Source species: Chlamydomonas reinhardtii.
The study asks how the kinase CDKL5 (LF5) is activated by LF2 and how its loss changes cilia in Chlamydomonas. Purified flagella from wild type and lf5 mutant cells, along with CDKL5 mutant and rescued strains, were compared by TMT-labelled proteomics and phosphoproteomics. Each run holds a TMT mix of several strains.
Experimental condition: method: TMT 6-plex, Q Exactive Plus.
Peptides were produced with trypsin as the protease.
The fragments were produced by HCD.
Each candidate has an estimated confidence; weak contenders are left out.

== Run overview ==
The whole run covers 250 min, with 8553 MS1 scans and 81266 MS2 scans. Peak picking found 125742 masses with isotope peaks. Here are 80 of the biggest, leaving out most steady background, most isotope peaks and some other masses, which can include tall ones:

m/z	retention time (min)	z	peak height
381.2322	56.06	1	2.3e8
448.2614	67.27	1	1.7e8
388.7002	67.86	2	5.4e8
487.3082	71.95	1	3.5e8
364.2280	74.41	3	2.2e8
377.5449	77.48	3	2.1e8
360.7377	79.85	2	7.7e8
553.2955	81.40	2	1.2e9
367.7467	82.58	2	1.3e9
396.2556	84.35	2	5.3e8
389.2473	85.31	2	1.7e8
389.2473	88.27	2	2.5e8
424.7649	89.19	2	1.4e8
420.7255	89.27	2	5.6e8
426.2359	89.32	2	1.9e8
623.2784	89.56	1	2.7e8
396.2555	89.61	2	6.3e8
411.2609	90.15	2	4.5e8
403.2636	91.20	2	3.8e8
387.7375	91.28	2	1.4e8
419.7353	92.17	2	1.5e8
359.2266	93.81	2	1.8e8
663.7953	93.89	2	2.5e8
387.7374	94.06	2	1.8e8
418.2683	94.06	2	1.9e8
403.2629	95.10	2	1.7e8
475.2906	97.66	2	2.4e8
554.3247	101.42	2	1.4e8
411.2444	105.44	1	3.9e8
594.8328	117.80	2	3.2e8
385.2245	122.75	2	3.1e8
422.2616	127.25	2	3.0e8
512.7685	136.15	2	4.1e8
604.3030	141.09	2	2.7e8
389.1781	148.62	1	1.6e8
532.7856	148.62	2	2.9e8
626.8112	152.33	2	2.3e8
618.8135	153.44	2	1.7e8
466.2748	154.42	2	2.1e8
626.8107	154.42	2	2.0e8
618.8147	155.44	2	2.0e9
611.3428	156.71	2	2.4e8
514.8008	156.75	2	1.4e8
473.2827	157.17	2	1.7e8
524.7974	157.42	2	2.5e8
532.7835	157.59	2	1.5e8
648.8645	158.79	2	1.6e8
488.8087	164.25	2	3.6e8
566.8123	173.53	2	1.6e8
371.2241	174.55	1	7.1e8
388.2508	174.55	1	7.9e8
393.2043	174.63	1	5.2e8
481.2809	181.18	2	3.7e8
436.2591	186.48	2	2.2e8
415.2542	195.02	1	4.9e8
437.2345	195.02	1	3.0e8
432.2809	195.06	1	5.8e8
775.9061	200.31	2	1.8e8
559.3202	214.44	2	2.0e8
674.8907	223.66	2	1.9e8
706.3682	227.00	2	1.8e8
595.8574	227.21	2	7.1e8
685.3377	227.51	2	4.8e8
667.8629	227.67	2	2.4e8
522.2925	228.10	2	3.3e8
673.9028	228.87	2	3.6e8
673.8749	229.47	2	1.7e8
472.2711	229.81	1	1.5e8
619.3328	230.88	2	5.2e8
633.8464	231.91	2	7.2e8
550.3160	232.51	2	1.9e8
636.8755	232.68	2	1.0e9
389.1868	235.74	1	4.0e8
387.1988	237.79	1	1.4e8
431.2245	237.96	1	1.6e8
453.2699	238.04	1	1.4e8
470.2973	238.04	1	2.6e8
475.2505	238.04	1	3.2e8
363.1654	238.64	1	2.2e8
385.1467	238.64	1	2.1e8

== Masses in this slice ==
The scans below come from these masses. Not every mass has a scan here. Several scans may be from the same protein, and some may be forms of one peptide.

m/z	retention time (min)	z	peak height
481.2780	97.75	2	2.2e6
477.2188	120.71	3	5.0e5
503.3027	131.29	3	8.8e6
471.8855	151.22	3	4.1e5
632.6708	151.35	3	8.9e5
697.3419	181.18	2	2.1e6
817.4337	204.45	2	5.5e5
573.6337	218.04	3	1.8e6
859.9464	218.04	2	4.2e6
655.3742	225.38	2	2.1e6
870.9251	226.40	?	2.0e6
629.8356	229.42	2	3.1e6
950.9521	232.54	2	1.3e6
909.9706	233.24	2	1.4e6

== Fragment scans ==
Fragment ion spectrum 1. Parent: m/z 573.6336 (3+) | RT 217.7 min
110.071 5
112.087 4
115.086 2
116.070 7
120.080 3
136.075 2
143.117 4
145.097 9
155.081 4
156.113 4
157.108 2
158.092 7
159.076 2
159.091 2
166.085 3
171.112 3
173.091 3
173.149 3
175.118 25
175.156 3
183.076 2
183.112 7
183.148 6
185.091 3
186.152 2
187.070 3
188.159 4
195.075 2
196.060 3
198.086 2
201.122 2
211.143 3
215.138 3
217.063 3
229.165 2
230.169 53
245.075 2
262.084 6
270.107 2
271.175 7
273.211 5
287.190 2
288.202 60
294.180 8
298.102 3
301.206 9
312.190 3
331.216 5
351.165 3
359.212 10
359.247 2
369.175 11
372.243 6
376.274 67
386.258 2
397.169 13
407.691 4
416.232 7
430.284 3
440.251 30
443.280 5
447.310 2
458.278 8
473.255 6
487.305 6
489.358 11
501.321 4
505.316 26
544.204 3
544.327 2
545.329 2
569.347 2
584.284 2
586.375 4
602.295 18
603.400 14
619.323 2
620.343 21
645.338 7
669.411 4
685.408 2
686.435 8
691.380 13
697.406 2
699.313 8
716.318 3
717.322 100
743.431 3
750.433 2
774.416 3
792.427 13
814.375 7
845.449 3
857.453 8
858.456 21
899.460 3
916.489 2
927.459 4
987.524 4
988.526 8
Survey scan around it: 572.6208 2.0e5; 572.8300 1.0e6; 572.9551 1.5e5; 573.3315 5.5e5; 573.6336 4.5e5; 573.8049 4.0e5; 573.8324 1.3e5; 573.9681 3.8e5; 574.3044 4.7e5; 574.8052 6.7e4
First choice: [TMT6plex]-GEGEDPLTADEK[TMT6plex]
Confidence: almost certain
Source protein: Uncharacterized protein (CHLRE_09g392282v5, A0A2K3DE97)
Matched peaks:
376.274 y1
505.316 y2
620.343 y3
691.380 y4
792.427 y5
287.190 b1
416.232 b2
473.255 b3
602.295 b4
717.322 b5
814.375 b6
927.459 b7
359.247 y1-NH3
487.305 y2-H2O
774.416 y5-H2O
584.284 b4-H2O
699.313 b5-H2O
899.460 a7
294.180 PLT-H2O internal
312.190 PLT internal
230.169 whole tag

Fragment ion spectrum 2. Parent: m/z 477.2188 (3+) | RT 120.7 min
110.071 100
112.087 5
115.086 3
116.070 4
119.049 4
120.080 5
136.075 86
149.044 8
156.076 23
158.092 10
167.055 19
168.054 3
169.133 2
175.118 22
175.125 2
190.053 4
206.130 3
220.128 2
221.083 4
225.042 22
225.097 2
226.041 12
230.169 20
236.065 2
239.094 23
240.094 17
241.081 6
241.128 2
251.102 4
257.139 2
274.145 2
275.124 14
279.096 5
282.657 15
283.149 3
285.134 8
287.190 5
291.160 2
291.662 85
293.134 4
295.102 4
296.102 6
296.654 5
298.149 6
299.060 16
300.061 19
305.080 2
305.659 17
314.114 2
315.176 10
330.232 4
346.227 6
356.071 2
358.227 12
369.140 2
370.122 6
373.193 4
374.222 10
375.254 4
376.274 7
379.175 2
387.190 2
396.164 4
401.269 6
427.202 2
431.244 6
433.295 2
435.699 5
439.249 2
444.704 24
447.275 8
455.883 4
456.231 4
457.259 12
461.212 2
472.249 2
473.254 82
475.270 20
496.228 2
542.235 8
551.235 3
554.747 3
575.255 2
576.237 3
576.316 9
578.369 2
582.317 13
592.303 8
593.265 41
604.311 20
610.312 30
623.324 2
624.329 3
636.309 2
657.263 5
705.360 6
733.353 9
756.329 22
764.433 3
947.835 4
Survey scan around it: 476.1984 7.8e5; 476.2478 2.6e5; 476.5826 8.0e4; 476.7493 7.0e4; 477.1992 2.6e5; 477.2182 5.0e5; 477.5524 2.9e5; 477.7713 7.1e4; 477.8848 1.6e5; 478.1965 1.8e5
First choice: [TMT6plex]-QDHYDYGM[Oxidation]R
Confidence: almost certain
Source protein: Uncharacterized protein (CHLRE_09g392282v5, A0A2K3DE97)
Matched peaks:
175.118 y1
379.175 y3
542.235 y4
657.263 y5
358.227 b1
473.254 b2
610.312 b3
305.659 b3 2+
387.190 b4 2+
444.704 b5 2+
554.747 b7 2+
158.092 y1-NH3
315.176 y3-CH4SO
593.265 y5-CH4SO
756.329 y6-CH4SO
456.231 b2-NH3
592.303 b3-H2O
296.654 b3-H2O 2+
435.699 b5-H2O 2+
330.232 a1
582.317 a3
455.883 precursor-CH4SO 3+
251.102 YD-CO internal
279.096 YD internal
110.071 immonium H
112.087 immonium R-NH3
136.075 immonium Y
230.169 whole tag

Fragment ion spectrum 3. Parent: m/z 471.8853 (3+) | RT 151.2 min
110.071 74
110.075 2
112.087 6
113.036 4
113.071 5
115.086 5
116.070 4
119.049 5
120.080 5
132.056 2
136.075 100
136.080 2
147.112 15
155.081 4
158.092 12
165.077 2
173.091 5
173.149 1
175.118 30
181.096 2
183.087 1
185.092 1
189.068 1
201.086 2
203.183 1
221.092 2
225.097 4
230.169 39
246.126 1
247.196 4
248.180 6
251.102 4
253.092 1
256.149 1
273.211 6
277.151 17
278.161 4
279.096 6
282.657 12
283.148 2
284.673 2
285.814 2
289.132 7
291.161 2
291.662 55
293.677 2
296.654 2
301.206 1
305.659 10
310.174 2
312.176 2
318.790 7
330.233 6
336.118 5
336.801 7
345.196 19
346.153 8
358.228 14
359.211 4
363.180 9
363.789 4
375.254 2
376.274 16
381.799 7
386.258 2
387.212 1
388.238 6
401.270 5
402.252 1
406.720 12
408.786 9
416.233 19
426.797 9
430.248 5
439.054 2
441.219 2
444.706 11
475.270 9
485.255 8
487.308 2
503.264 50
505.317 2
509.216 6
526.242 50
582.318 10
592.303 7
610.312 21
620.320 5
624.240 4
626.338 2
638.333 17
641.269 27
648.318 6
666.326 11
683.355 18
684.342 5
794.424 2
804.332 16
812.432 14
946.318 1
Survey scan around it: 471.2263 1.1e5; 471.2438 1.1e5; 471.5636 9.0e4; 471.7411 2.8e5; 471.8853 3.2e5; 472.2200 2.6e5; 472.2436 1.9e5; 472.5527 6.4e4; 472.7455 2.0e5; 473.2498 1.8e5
Relative to scan 2, this peptide measures about 16.00 Da lighter. The peaks in common include that scan's b1, b3, b3 2+, b5 2+ and y1. Moved by the same mass: scan 2's y3 to 363.180, y4 to 526.242, y5 to 641.269.
First choice: [TMT6plex]-QDHYDYGMR
Confidence: almost certain
Source protein: Uncharacterized protein (CHLRE_09g392282v5, A0A2K3DE97)
Matched peaks:
175.118 y1
363.180 y3
526.242 y4
641.269 y5
804.332 y6
358.228 b1
610.312 b3
305.659 b3 2+
444.706 b5 2+
158.092 y1-NH3
289.132 y2-NH3
346.153 y3-NH3
509.216 y4-NH3
624.240 y5-NH3
592.303 b3-H2O
296.654 b3-H2O 2+
330.233 a1
582.318 a3
189.068 GM internal
221.092 YG internal
225.097 DH-CO internal
251.102 YD-CO internal
253.092 DH internal
279.096 YD internal
336.118 DYG internal
110.071 immonium H
112.087 immonium R-NH3
136.075 immonium Y
230.169 whole tag

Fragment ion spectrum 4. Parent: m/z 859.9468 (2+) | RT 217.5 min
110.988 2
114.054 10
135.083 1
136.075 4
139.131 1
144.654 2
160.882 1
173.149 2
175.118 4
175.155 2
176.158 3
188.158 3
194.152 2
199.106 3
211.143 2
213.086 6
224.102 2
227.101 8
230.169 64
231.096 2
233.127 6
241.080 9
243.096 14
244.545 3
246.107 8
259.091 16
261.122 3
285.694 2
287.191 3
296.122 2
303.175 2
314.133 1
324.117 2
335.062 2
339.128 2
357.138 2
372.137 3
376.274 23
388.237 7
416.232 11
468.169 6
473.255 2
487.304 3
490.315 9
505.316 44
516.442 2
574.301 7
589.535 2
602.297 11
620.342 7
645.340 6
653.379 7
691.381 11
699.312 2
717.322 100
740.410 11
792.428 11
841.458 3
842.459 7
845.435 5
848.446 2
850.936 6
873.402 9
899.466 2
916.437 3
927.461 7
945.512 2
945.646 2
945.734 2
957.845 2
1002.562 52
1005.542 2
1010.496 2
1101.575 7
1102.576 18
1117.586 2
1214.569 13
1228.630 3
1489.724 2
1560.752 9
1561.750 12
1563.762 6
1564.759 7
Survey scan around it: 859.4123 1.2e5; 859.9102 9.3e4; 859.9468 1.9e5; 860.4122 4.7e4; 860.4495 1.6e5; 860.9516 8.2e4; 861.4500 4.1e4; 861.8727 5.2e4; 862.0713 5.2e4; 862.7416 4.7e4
Same neutral mass as scan 1, in a different charge state and at about the same time. Recurring here: scan 1's b4, b5, b7, y1, y2, y3, y4 and y5.
First choice: [TMT6plex]-GEGEDPLTADEK[TMT6plex]
Confidence: almost certain
Source protein: Uncharacterized protein (CHLRE_09g392282v5, A0A2K3DE97)
Matched peaks:
376.274 y1
505.316 y2
620.342 y3
691.381 y4
792.428 y5
1002.562 y7
1117.586 y8
287.191 b1
416.232 b2
473.255 b3
602.297 b4
717.322 b5
927.461 b7
1214.569 b10
487.304 y2-H2O
1228.630 y9-H2O
699.312 b5-H2O
1010.496 b8-H2O
388.237 a2
574.301 a4
899.466 a7
850.936 precursor-H2O 2+
211.143 PL internal
213.086 DP internal
230.169 whole tag

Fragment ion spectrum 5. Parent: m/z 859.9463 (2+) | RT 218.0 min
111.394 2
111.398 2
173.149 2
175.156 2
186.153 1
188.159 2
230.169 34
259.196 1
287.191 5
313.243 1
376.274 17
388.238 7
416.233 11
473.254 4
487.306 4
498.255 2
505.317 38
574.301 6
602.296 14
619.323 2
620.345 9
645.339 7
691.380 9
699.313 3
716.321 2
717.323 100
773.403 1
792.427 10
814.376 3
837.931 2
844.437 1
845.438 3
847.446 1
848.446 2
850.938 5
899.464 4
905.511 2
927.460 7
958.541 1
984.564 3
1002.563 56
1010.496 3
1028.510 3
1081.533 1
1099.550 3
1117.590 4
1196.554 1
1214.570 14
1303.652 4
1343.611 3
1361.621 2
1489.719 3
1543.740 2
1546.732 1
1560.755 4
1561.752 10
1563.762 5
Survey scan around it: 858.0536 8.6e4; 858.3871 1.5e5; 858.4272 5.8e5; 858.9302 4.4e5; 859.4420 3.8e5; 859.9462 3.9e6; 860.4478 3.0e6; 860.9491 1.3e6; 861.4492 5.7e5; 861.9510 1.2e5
Same neutral mass as scan 1, in a different charge state and at about the same time. Shared peaks include that scan's b5, b6, b7, y1, y2, y3, y4 and y5.
First choice: [TMT6plex]-GEGEDPLTADEK[TMT6plex]
Confidence: almost certain
Source protein: Uncharacterized protein (CHLRE_09g392282v5, A0A2K3DE97)
Matched peaks:
376.274 y1
505.317 y2
620.345 y3
691.380 y4
792.427 y5
905.511 y6
1002.563 y7
1117.590 y8
1303.652 y10
287.191 b1
416.233 b2
473.254 b3
602.296 b4
717.323 b5
814.376 b6
927.460 b7
1028.510 b8
1099.550 b9
1214.570 b10
1343.611 b11
487.306 y2-H2O
699.313 b5-H2O
1010.496 b8-H2O
1081.533 b9-H2O
1196.554 b10-H2O
259.196 a1
388.238 a2
574.301 a4
899.464 a7
850.938 precursor-H2O 2+
498.255 PLTAD internal
230.169 whole tag

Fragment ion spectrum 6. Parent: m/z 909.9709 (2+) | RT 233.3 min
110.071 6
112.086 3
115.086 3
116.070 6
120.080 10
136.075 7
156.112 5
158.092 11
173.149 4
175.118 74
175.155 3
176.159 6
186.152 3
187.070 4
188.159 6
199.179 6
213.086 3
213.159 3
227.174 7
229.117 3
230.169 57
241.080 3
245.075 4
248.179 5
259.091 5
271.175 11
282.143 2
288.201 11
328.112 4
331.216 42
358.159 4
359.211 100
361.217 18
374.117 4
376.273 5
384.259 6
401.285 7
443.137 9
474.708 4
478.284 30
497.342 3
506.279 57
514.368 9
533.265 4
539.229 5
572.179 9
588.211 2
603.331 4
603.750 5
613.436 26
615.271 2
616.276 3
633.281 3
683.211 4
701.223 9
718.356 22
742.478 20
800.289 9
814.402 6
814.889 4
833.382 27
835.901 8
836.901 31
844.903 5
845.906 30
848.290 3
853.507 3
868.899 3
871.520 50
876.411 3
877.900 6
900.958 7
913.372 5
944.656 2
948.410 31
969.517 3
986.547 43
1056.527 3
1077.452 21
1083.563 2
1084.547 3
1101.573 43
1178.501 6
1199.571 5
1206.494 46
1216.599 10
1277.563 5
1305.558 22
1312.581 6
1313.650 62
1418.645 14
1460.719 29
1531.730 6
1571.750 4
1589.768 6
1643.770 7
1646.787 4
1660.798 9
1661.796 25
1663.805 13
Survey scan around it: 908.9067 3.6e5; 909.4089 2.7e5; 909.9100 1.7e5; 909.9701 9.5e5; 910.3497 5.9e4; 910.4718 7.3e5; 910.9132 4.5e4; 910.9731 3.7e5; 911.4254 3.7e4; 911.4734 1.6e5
First choice: [TMT6plex]-EFPDDDEEVLLLR
Confidence: almost certain
Source protein: Uncharacterized protein (CHLRE_09g392282v5, A0A2K3DE97)
Matched peaks:
175.118 y1
288.201 y2
401.285 y3
514.368 y4
613.436 y5
742.478 y6
871.520 y7
986.547 y8
1101.573 y9
1216.599 y10
1313.650 y11
1460.719 y12
359.211 b1
506.279 b2
603.331 b3
718.356 b4
833.382 b5
948.410 b6
1077.452 b7
1206.494 b8
1305.558 b9
1418.645 b10
1531.730 b11
158.092 y1-NH3
271.175 y2-NH3
384.259 y3-NH3
497.342 y4-NH3
853.507 y7-H2O
969.517 y8-NH3
1083.563 y9-H2O
1084.547 y9-NH3
1199.571 y10-NH3
331.216 a1
478.284 a2
1178.501 a8
1277.563 a9
900.958 precursor-H2O 2+
199.179 LL-CO internal
213.086 PD internal
213.159 VL internal
227.174 LL internal
229.117 EV internal
241.080 EE-H2O internal
245.075 DE internal
259.091 EE internal
328.112 PDD internal
358.159 EEV internal
374.117 DEE internal
443.137 PDDD internal
572.179 PDDDE internal
701.223 PDDDEE internal
112.086 immonium R-NH3
120.080 immonium F
230.169 whole tag

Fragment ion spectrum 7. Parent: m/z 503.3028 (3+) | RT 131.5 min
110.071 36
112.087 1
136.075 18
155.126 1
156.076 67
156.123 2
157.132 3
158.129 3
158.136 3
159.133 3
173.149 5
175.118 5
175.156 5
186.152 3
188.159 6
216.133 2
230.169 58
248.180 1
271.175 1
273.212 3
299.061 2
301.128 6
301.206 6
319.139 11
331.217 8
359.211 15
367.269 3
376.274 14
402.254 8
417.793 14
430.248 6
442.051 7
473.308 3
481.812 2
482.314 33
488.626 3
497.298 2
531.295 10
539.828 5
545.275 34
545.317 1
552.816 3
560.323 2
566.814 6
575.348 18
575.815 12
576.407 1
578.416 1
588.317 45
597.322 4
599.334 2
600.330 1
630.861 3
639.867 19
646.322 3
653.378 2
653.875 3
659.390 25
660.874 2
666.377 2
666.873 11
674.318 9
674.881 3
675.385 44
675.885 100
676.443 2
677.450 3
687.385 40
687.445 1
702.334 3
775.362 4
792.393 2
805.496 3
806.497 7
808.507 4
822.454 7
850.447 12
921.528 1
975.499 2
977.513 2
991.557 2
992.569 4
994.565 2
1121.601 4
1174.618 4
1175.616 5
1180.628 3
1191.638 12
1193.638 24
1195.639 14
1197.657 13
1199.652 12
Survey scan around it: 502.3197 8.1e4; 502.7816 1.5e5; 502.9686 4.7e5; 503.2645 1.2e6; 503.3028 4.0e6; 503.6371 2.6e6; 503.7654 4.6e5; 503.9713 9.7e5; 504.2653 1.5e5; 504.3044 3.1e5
First choice: [TMT6plex]-EADETK[TMT6plex]K[TMT6plex]
Confidence: almost certain
Source protein: Uncharacterized protein (CHLRE_09g392282v5, A0A2K3DE97)
Matched peaks:
376.274 y1
367.269 y2 2+
417.793 y3 2+
482.314 y4 2+
539.828 y5 2+
575.348 y6 2+
359.211 b1
430.248 b2
545.275 b3
674.318 b4
775.362 b5
566.814 b6 2+
473.308 y4-H2O 2+
331.217 a1
402.254 a2
646.322 a4
497.298 precursor-H2O 3+
230.169 whole tag

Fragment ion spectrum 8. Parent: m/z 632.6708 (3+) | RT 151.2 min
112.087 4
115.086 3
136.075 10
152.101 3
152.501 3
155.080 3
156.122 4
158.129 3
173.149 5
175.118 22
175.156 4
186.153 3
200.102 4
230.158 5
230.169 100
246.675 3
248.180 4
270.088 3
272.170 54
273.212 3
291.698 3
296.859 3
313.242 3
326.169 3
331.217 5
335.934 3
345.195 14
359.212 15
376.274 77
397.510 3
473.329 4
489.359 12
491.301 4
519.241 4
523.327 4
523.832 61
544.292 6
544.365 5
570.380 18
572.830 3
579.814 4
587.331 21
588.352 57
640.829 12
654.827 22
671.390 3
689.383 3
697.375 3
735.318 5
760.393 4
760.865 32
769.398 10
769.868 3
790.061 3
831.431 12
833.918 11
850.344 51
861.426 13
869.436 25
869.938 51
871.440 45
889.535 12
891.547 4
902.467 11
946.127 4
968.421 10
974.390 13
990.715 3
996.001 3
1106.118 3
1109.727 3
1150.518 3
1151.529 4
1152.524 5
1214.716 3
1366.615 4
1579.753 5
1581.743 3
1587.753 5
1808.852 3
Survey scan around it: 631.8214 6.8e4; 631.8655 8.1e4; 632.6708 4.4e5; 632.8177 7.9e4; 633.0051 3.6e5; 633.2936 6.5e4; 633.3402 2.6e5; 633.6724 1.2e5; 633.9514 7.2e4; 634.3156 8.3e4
First choice: [TMT6plex]-EC[Carbamidomethyl]SEDTK[TMT6plex]PDK[TMT6plex]
Confidence: highly likely
Source protein: Uncharacterized protein (CHLRE_09g392282v5, A0A2K3DE97)
Matched peaks:
376.274 y1
491.301 y2
588.352 y3
523.832 y5 2+
689.383 y8 2+
769.398 y9 2+
359.212 b1
519.241 b2
735.318 b4
850.344 b5
654.827 b7 2+
760.865 b9 2+
572.830 y6-NH3 2+
760.393 y9-H2O 2+
331.217 a1
671.390 DTK[TMT6plex]P internal
230.169 whole tag

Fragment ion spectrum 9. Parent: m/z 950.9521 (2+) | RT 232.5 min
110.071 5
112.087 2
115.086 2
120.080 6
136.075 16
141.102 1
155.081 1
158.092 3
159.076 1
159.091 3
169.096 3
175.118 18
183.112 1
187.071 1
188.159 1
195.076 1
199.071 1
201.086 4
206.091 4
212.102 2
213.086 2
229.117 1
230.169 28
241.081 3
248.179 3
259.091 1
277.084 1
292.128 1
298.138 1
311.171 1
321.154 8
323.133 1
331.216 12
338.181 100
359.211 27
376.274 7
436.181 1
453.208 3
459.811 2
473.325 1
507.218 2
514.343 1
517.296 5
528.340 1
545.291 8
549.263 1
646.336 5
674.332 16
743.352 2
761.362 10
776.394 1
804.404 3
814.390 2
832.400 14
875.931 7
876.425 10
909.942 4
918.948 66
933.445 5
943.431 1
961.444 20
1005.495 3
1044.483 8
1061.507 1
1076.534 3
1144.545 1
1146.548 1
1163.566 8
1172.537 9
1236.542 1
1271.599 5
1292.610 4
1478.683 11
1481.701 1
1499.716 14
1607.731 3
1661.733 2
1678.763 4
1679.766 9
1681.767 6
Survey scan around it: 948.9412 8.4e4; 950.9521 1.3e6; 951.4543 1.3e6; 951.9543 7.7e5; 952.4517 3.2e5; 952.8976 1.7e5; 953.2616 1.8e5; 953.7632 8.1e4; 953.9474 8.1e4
First choice: [TMT6plex]-EWESAEM[Oxidation]QVLDYR
Confidence: almost certain
Source protein: Uncharacterized protein (CHLRE_09g392282v5, A0A2K3DE97)
Matched peaks:
175.118 y1
338.181 y2
453.208 y3
359.211 b1
545.291 b2
674.332 b3
761.362 b4
832.400 b5
961.444 b6
1236.542 b8
158.092 y1-NH3
321.154 y2-NH3
436.181 y3-NH3
549.263 y4-NH3
776.394 y6-NH3
1005.495 y8-CH4SO
1076.534 y9-CH4SO
1163.566 y10-CH4SO
1292.610 y11-CH4SO
1478.683 y12-CH4SO
743.352 b4-H2O
814.390 b5-H2O
943.431 b6-H2O
1044.483 b7-CH4SO
1172.537 b8-CH4SO
1271.599 b9-CH4SO
1499.716 b11-CH4SO
331.216 a1
517.296 a2
646.336 a3
804.404 a5
933.445 a6
918.948 precursor-CH4SO 2+
159.076 SA internal
201.086 AE internal
229.117 LD internal
277.084 EM[Oxidation] internal
112.087 immonium R-NH3
136.075 immonium Y
159.091 immonium W
230.169 whole tag

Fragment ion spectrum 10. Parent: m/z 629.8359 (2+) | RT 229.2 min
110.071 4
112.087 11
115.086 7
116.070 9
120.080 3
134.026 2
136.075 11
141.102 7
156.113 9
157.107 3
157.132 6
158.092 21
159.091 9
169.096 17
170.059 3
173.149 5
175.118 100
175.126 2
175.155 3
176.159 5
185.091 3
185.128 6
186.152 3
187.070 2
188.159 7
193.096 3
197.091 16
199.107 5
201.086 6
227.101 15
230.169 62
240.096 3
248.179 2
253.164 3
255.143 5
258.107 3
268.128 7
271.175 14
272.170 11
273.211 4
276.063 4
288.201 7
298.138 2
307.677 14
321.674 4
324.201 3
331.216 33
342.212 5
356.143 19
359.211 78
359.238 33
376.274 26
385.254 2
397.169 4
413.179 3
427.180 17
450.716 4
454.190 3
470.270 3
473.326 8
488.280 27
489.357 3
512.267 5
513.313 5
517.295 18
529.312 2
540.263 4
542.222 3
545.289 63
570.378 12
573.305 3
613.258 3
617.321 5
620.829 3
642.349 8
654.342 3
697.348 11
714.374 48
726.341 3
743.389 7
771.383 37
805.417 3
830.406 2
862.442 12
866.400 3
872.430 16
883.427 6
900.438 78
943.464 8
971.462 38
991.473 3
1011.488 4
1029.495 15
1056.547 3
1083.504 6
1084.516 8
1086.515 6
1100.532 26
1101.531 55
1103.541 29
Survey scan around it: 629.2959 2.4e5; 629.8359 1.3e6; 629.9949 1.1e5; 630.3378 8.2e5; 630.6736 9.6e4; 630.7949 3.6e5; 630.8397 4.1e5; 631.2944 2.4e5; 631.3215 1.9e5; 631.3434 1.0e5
First choice: [TMT6plex]-EWPEEALR
Confidence: almost certain
Source protein: Uncharacterized protein (CHLRE_09g392282v5, A0A2K3DE97)
Matched peaks:
175.118 y1
288.201 y2
359.238 y3
488.280 y4
617.321 y5
714.374 y6
359.211 b1
545.289 b2
771.383 b4
971.462 b6
157.107 y1-H2O
158.092 y1-NH3
271.175 y2-NH3
342.212 y3-NH3
470.270 y4-H2O
697.348 y6-NH3
883.427 y7-NH3
331.216 a1
517.295 a2
743.389 a4
943.464 a6
620.829 precursor-H2O 2+
157.132 AL-CO internal
185.128 AL internal
199.107 PE-CO internal
201.086 EA internal
227.101 PE internal
356.143 PEE internal
413.179 WPE internal
427.180 PEEA internal
540.263 PEEAL internal
542.222 WPEE internal
112.087 immonium R-NH3
159.091 immonium W
230.169 whole tag

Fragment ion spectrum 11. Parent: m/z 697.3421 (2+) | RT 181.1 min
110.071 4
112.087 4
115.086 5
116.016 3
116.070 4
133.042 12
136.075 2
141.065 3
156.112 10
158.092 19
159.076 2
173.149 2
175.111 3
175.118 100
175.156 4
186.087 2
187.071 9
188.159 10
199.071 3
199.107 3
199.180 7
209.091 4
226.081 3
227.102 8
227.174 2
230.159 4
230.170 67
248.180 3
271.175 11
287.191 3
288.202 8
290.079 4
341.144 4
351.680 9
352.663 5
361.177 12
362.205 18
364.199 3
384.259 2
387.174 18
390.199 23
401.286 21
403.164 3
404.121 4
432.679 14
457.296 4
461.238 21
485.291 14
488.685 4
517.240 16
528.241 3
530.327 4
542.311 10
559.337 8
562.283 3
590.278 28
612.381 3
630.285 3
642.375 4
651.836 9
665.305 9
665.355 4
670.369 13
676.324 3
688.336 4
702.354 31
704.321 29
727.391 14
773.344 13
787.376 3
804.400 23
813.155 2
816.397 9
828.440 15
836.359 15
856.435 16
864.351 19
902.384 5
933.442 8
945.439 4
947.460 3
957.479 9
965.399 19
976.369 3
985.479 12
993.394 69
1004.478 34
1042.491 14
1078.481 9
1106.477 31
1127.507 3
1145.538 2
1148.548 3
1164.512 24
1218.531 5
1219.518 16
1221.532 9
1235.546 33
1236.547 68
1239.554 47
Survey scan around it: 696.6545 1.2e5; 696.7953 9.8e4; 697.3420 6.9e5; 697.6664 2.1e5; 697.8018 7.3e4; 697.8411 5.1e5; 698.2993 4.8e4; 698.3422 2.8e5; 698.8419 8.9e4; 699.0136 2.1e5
First choice: [TMT6plex]-C[Carbamidomethyl]AENC[Carbamidomethyl]ELIR
Confidence: almost certain
Source protein: Uncharacterized protein (CHLRE_09g392282v5, A0A2K3DE97)
Matched peaks:
175.118 y1
288.202 y2
401.286 y3
530.327 y4
804.400 y6
933.442 y7
1004.478 y8
390.199 b1
461.238 b2
590.278 b3
704.321 b4
864.351 b5
993.394 b6
1106.477 b7
158.092 y1-NH3
271.175 y2-NH3
384.259 y3-NH3
787.376 y6-NH3
976.369 b6-NH3
362.205 a1
562.283 a3
676.324 a4
836.359 a5
965.399 a6
1078.481 a7
688.336 precursor-H2O 2+
403.164 C[Carbamidomethyl]EL internal
404.121 ENC[Carbamidomethyl] internal
112.087 immonium R-NH3
133.042 immonium C(cam)
230.170 whole tag

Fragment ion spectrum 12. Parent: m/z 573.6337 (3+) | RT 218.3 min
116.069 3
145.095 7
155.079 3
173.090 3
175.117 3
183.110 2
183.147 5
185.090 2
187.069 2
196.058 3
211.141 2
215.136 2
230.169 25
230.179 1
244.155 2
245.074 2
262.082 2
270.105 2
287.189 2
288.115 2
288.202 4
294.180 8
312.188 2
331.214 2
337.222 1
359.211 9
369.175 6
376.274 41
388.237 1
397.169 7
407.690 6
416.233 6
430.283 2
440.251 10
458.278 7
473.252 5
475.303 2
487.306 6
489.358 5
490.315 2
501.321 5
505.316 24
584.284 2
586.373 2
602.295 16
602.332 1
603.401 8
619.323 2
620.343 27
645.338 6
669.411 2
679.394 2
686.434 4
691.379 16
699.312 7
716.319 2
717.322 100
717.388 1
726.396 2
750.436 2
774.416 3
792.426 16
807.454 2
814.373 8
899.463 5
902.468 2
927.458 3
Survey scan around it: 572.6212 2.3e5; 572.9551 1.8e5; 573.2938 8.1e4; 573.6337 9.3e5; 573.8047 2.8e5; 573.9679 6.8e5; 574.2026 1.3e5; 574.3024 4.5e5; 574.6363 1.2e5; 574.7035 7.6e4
The same neutral mass as scan 4, in a different charge state. Shared peaks include that scan's b4, b5, b7, y1, y2, y3, y4 and y5.
First choice: [TMT6plex]-GEGEDPLTADEK[TMT6plex]
Confidence: almost certain
Source protein: Uncharacterized protein (CHLRE_09g392282v5, A0A2K3DE97)
Matched peaks:
376.274 y1
505.316 y2
620.343 y3
691.379 y4
792.426 y5
287.189 b1
416.233 b2
473.252 b3
602.295 b4
717.322 b5
814.373 b6
927.458 b7
487.306 y2-H2O
244.155 y2-H2O 2+
602.332 y3-H2O
774.416 y5-H2O
584.284 b4-H2O
699.312 b5-H2O
388.237 a2
899.463 a7
145.095 TA-CO internal
155.079 TA-H2O internal
173.090 TA internal
183.147 PL-CO internal
187.069 EG internal
211.141 PL internal
215.136 LT internal
245.074 ED internal
270.105 TAD-H2O internal
288.115 TAD internal
294.180 PLT-H2O internal
312.188 PLT internal
230.169 whole tag

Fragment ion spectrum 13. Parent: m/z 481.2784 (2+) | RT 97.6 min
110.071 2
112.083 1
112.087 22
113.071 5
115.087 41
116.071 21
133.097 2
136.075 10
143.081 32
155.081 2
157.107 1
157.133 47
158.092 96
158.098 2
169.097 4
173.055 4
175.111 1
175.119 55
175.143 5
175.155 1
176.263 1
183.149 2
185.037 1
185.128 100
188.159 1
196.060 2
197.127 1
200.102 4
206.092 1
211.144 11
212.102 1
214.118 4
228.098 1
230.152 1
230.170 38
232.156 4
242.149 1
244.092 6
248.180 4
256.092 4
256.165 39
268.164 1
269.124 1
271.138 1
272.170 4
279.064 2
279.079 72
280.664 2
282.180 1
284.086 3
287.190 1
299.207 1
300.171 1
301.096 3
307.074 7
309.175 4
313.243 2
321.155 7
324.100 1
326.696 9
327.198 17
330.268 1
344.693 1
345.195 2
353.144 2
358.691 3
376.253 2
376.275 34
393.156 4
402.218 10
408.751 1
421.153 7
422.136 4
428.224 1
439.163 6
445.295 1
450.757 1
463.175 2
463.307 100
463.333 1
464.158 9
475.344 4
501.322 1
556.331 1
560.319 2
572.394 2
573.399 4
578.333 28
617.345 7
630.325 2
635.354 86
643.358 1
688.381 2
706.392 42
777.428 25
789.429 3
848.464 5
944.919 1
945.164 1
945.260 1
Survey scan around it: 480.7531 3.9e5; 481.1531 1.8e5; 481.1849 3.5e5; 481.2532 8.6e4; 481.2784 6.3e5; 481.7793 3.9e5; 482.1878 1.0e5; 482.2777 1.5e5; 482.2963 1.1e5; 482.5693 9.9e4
First choice: LAAAGDSK[TMT6plex]
Confidence: almost certain
Source protein: Uncharacterized protein (CHLRE_09g392282v5, A0A2K3DE97)
Matched peaks:
376.275 y1
463.307 y2
578.333 y3
635.354 y4
706.392 y5
777.428 y6
848.464 y7
185.128 b2
256.165 b3
445.295 y2-H2O
560.319 y3-H2O
617.345 y4-H2O
309.175 y4-H2O 2+
688.381 y5-H2O
344.693 y5-H2O 2+
157.133 a2
115.087 AA-CO internal
143.081 AA internal
173.055 GD internal
200.102 AAG internal
214.118 AAA internal
244.092 AGD internal
271.138 AAAG internal
230.170 whole tag

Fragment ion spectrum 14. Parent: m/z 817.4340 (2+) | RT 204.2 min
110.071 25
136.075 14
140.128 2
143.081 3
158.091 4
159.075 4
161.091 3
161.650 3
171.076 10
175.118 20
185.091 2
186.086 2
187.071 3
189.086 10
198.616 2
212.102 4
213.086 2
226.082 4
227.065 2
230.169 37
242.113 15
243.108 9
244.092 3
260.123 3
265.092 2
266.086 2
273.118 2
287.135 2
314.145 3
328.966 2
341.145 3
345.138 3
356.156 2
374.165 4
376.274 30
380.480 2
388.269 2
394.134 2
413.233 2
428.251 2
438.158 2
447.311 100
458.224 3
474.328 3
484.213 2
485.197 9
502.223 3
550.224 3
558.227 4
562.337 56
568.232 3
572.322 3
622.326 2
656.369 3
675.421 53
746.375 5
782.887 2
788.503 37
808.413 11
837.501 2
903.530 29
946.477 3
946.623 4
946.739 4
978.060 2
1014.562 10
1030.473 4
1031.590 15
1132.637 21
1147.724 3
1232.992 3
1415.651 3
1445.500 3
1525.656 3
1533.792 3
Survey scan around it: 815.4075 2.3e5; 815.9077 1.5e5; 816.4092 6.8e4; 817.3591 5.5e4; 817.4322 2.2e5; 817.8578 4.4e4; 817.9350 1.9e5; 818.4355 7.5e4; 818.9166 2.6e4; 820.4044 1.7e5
First choice: TSANQTQDIIDAK[TMT6plex]
Confidence: almost certain
Source protein: Uncharacterized protein (CHLRE_09g392282v5, A0A2K3DE97)
Matched peaks:
376.274 y1
447.311 y2
562.337 y3
675.421 y4
788.503 y5
903.530 y6
1031.590 y7
1132.637 y8
189.086 b2
260.123 b3
374.165 b4
502.223 b5
1014.562 y7-NH3
171.076 b2-H2O
242.113 b3-H2O
356.156 b4-H2O
484.213 b5-H2O
485.197 b5-NH3
161.091 a2
158.091 AN-CO internal
159.075 SA internal
186.086 AN internal
187.071 DA internal
243.108 NQ internal
244.092 QD internal
273.118 SAN internal
314.145 ANQ internal
345.138 TQD internal
458.224 TQDI internal
230.169 whole tag

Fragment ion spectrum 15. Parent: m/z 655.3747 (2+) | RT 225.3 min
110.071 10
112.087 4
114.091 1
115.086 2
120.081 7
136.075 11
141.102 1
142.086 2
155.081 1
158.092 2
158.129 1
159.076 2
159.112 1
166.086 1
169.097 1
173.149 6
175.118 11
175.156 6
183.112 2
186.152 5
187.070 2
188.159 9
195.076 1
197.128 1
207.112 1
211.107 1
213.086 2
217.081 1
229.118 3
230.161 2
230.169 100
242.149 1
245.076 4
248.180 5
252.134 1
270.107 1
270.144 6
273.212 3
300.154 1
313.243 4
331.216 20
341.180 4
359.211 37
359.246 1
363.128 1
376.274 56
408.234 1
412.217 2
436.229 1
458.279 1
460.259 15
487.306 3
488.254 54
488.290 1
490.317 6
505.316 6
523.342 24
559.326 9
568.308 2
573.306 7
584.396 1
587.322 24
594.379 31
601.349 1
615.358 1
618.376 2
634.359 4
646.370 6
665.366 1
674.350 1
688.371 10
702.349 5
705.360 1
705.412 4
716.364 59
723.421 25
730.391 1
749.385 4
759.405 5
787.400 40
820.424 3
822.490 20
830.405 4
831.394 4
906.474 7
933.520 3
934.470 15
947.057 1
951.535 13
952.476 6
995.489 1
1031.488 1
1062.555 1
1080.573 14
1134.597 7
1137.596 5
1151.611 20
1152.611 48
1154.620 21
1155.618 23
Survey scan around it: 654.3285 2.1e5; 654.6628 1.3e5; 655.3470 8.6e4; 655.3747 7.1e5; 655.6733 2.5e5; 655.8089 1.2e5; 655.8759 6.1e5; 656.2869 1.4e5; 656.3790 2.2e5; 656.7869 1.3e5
First choice: [TMT6plex]-EEVEAFK[TMT6plex]
Confidence: almost certain
Source protein: Uncharacterized protein (CHLRE_09g392282v5, A0A2K3DE97)
Matched peaks:
376.274 y1
523.342 y2
594.379 y3
723.421 y4
822.490 y5
951.535 y6
359.211 b1
488.254 b2
587.322 b3
716.364 b4
787.400 b5
934.470 b6
359.246 y1-NH3
705.412 y4-H2O
933.520 y6-H2O
331.216 a1
460.259 a2
559.326 a3
688.371 a4
759.405 a5
906.474 a6
646.370 precursor-H2O 2+
211.107 EV-H2O internal
229.118 EV internal
300.154 VEA internal
120.081 immonium F
230.169 whole tag

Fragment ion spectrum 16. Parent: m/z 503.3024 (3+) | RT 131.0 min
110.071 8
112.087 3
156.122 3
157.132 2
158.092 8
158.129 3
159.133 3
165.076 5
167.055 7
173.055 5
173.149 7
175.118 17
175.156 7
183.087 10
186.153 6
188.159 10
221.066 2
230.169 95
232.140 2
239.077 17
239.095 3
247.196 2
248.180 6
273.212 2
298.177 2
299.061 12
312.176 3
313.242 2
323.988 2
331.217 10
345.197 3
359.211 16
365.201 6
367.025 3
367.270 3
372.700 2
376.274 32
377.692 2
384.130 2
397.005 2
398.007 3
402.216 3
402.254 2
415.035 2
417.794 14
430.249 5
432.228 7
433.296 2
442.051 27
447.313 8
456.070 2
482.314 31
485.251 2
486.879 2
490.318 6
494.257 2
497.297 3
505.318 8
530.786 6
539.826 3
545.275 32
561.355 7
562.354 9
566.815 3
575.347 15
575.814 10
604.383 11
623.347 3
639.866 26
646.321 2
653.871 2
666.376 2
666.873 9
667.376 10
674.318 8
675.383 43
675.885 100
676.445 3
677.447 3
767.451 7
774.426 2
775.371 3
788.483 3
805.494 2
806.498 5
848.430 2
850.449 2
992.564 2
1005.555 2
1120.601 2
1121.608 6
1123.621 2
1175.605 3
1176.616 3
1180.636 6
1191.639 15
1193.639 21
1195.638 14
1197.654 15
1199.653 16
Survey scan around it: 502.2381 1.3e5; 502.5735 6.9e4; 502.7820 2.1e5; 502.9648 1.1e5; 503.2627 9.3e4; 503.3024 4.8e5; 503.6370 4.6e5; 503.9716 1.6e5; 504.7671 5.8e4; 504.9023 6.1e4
The same precursor as scan 7. The peaks in common include that scan's b5, b6 2+, y1, y2 2+, y3 2+, y4 2+, y5 2+ and y6 2+.
First choice: [TMT6plex]-EADETK[TMT6plex]K[TMT6plex]
Confidence: almost certain
Source protein: Uncharacterized protein (CHLRE_09g392282v5, A0A2K3DE97)
Matched peaks:
376.274 y1
367.270 y2 2+
417.794 y3 2+
482.314 y4 2+
539.826 y5 2+
575.347 y6 2+
359.211 b1
430.249 b2
545.275 b3
674.318 b4
775.371 b5
566.815 b6 2+
331.217 a1
402.254 a2
646.321 a4
497.297 precursor-H2O 3+
230.169 whole tag

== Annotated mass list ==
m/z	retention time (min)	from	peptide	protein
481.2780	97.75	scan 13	LAAAGDSK[TMT6plex]	Uncharacterized protein (A0A2K3DE97)
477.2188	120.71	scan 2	[TMT6plex]-QDHYDYGM[Oxidation]R	Uncharacterized protein (A0A2K3DE97)
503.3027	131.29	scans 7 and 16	[TMT6plex]-EADETK[TMT6plex]K[TMT6plex]	Uncharacterized protein (A0A2K3DE97)
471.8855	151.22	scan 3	[TMT6plex]-QDHYDYGMR	Uncharacterized protein (A0A2K3DE97)
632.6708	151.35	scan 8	[TMT6plex]-EC[Carbamidomethyl]SEDTK[TMT6plex]PDK[TMT6plex]	Uncharacterized protein (A0A2K3DE97)
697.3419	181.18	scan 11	[TMT6plex]-C[Carbamidomethyl]AENC[Carbamidomethyl]ELIR	Uncharacterized protein (A0A2K3DE97)
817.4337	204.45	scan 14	TSANQTQDIIDAK[TMT6plex]	Uncharacterized protein (A0A2K3DE97)
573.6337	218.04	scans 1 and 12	[TMT6plex]-GEGEDPLTADEK[TMT6plex]	Uncharacterized protein (A0A2K3DE97)
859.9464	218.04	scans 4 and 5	[TMT6plex]-GEGEDPLTADEK[TMT6plex]	Uncharacterized protein (A0A2K3DE97)
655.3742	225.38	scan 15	[TMT6plex]-EEVEAFK[TMT6plex]	Uncharacterized protein (A0A2K3DE97)
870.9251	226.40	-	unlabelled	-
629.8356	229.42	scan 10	[TMT6plex]-EWPEEALR	Uncharacterized protein (A0A2K3DE97)
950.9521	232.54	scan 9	[TMT6plex]-EWESAEM[Oxidation]QVLDYR	Uncharacterized protein (A0A2K3DE97)
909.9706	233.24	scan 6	[TMT6plex]-EFPDDDEEVLLLR	Uncharacterized protein (A0A2K3DE97)

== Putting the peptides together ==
- Scans 1, 2, 3, 4, 5, 6, 7, 8, 9, 10, 11, 12, 13, 14, 15 and 16: 11 peptides of Uncharacterized protein (CHLRE_09g392282v5, A0A2K3DE97). These scans cover residues 982-997, 1073-1085, 1652-1660, 1675-1687, 1786-1793, 1834-1843, 1987-1998, 2156-2168, 2630-2637 and 2766-2772 of its 4165 residues.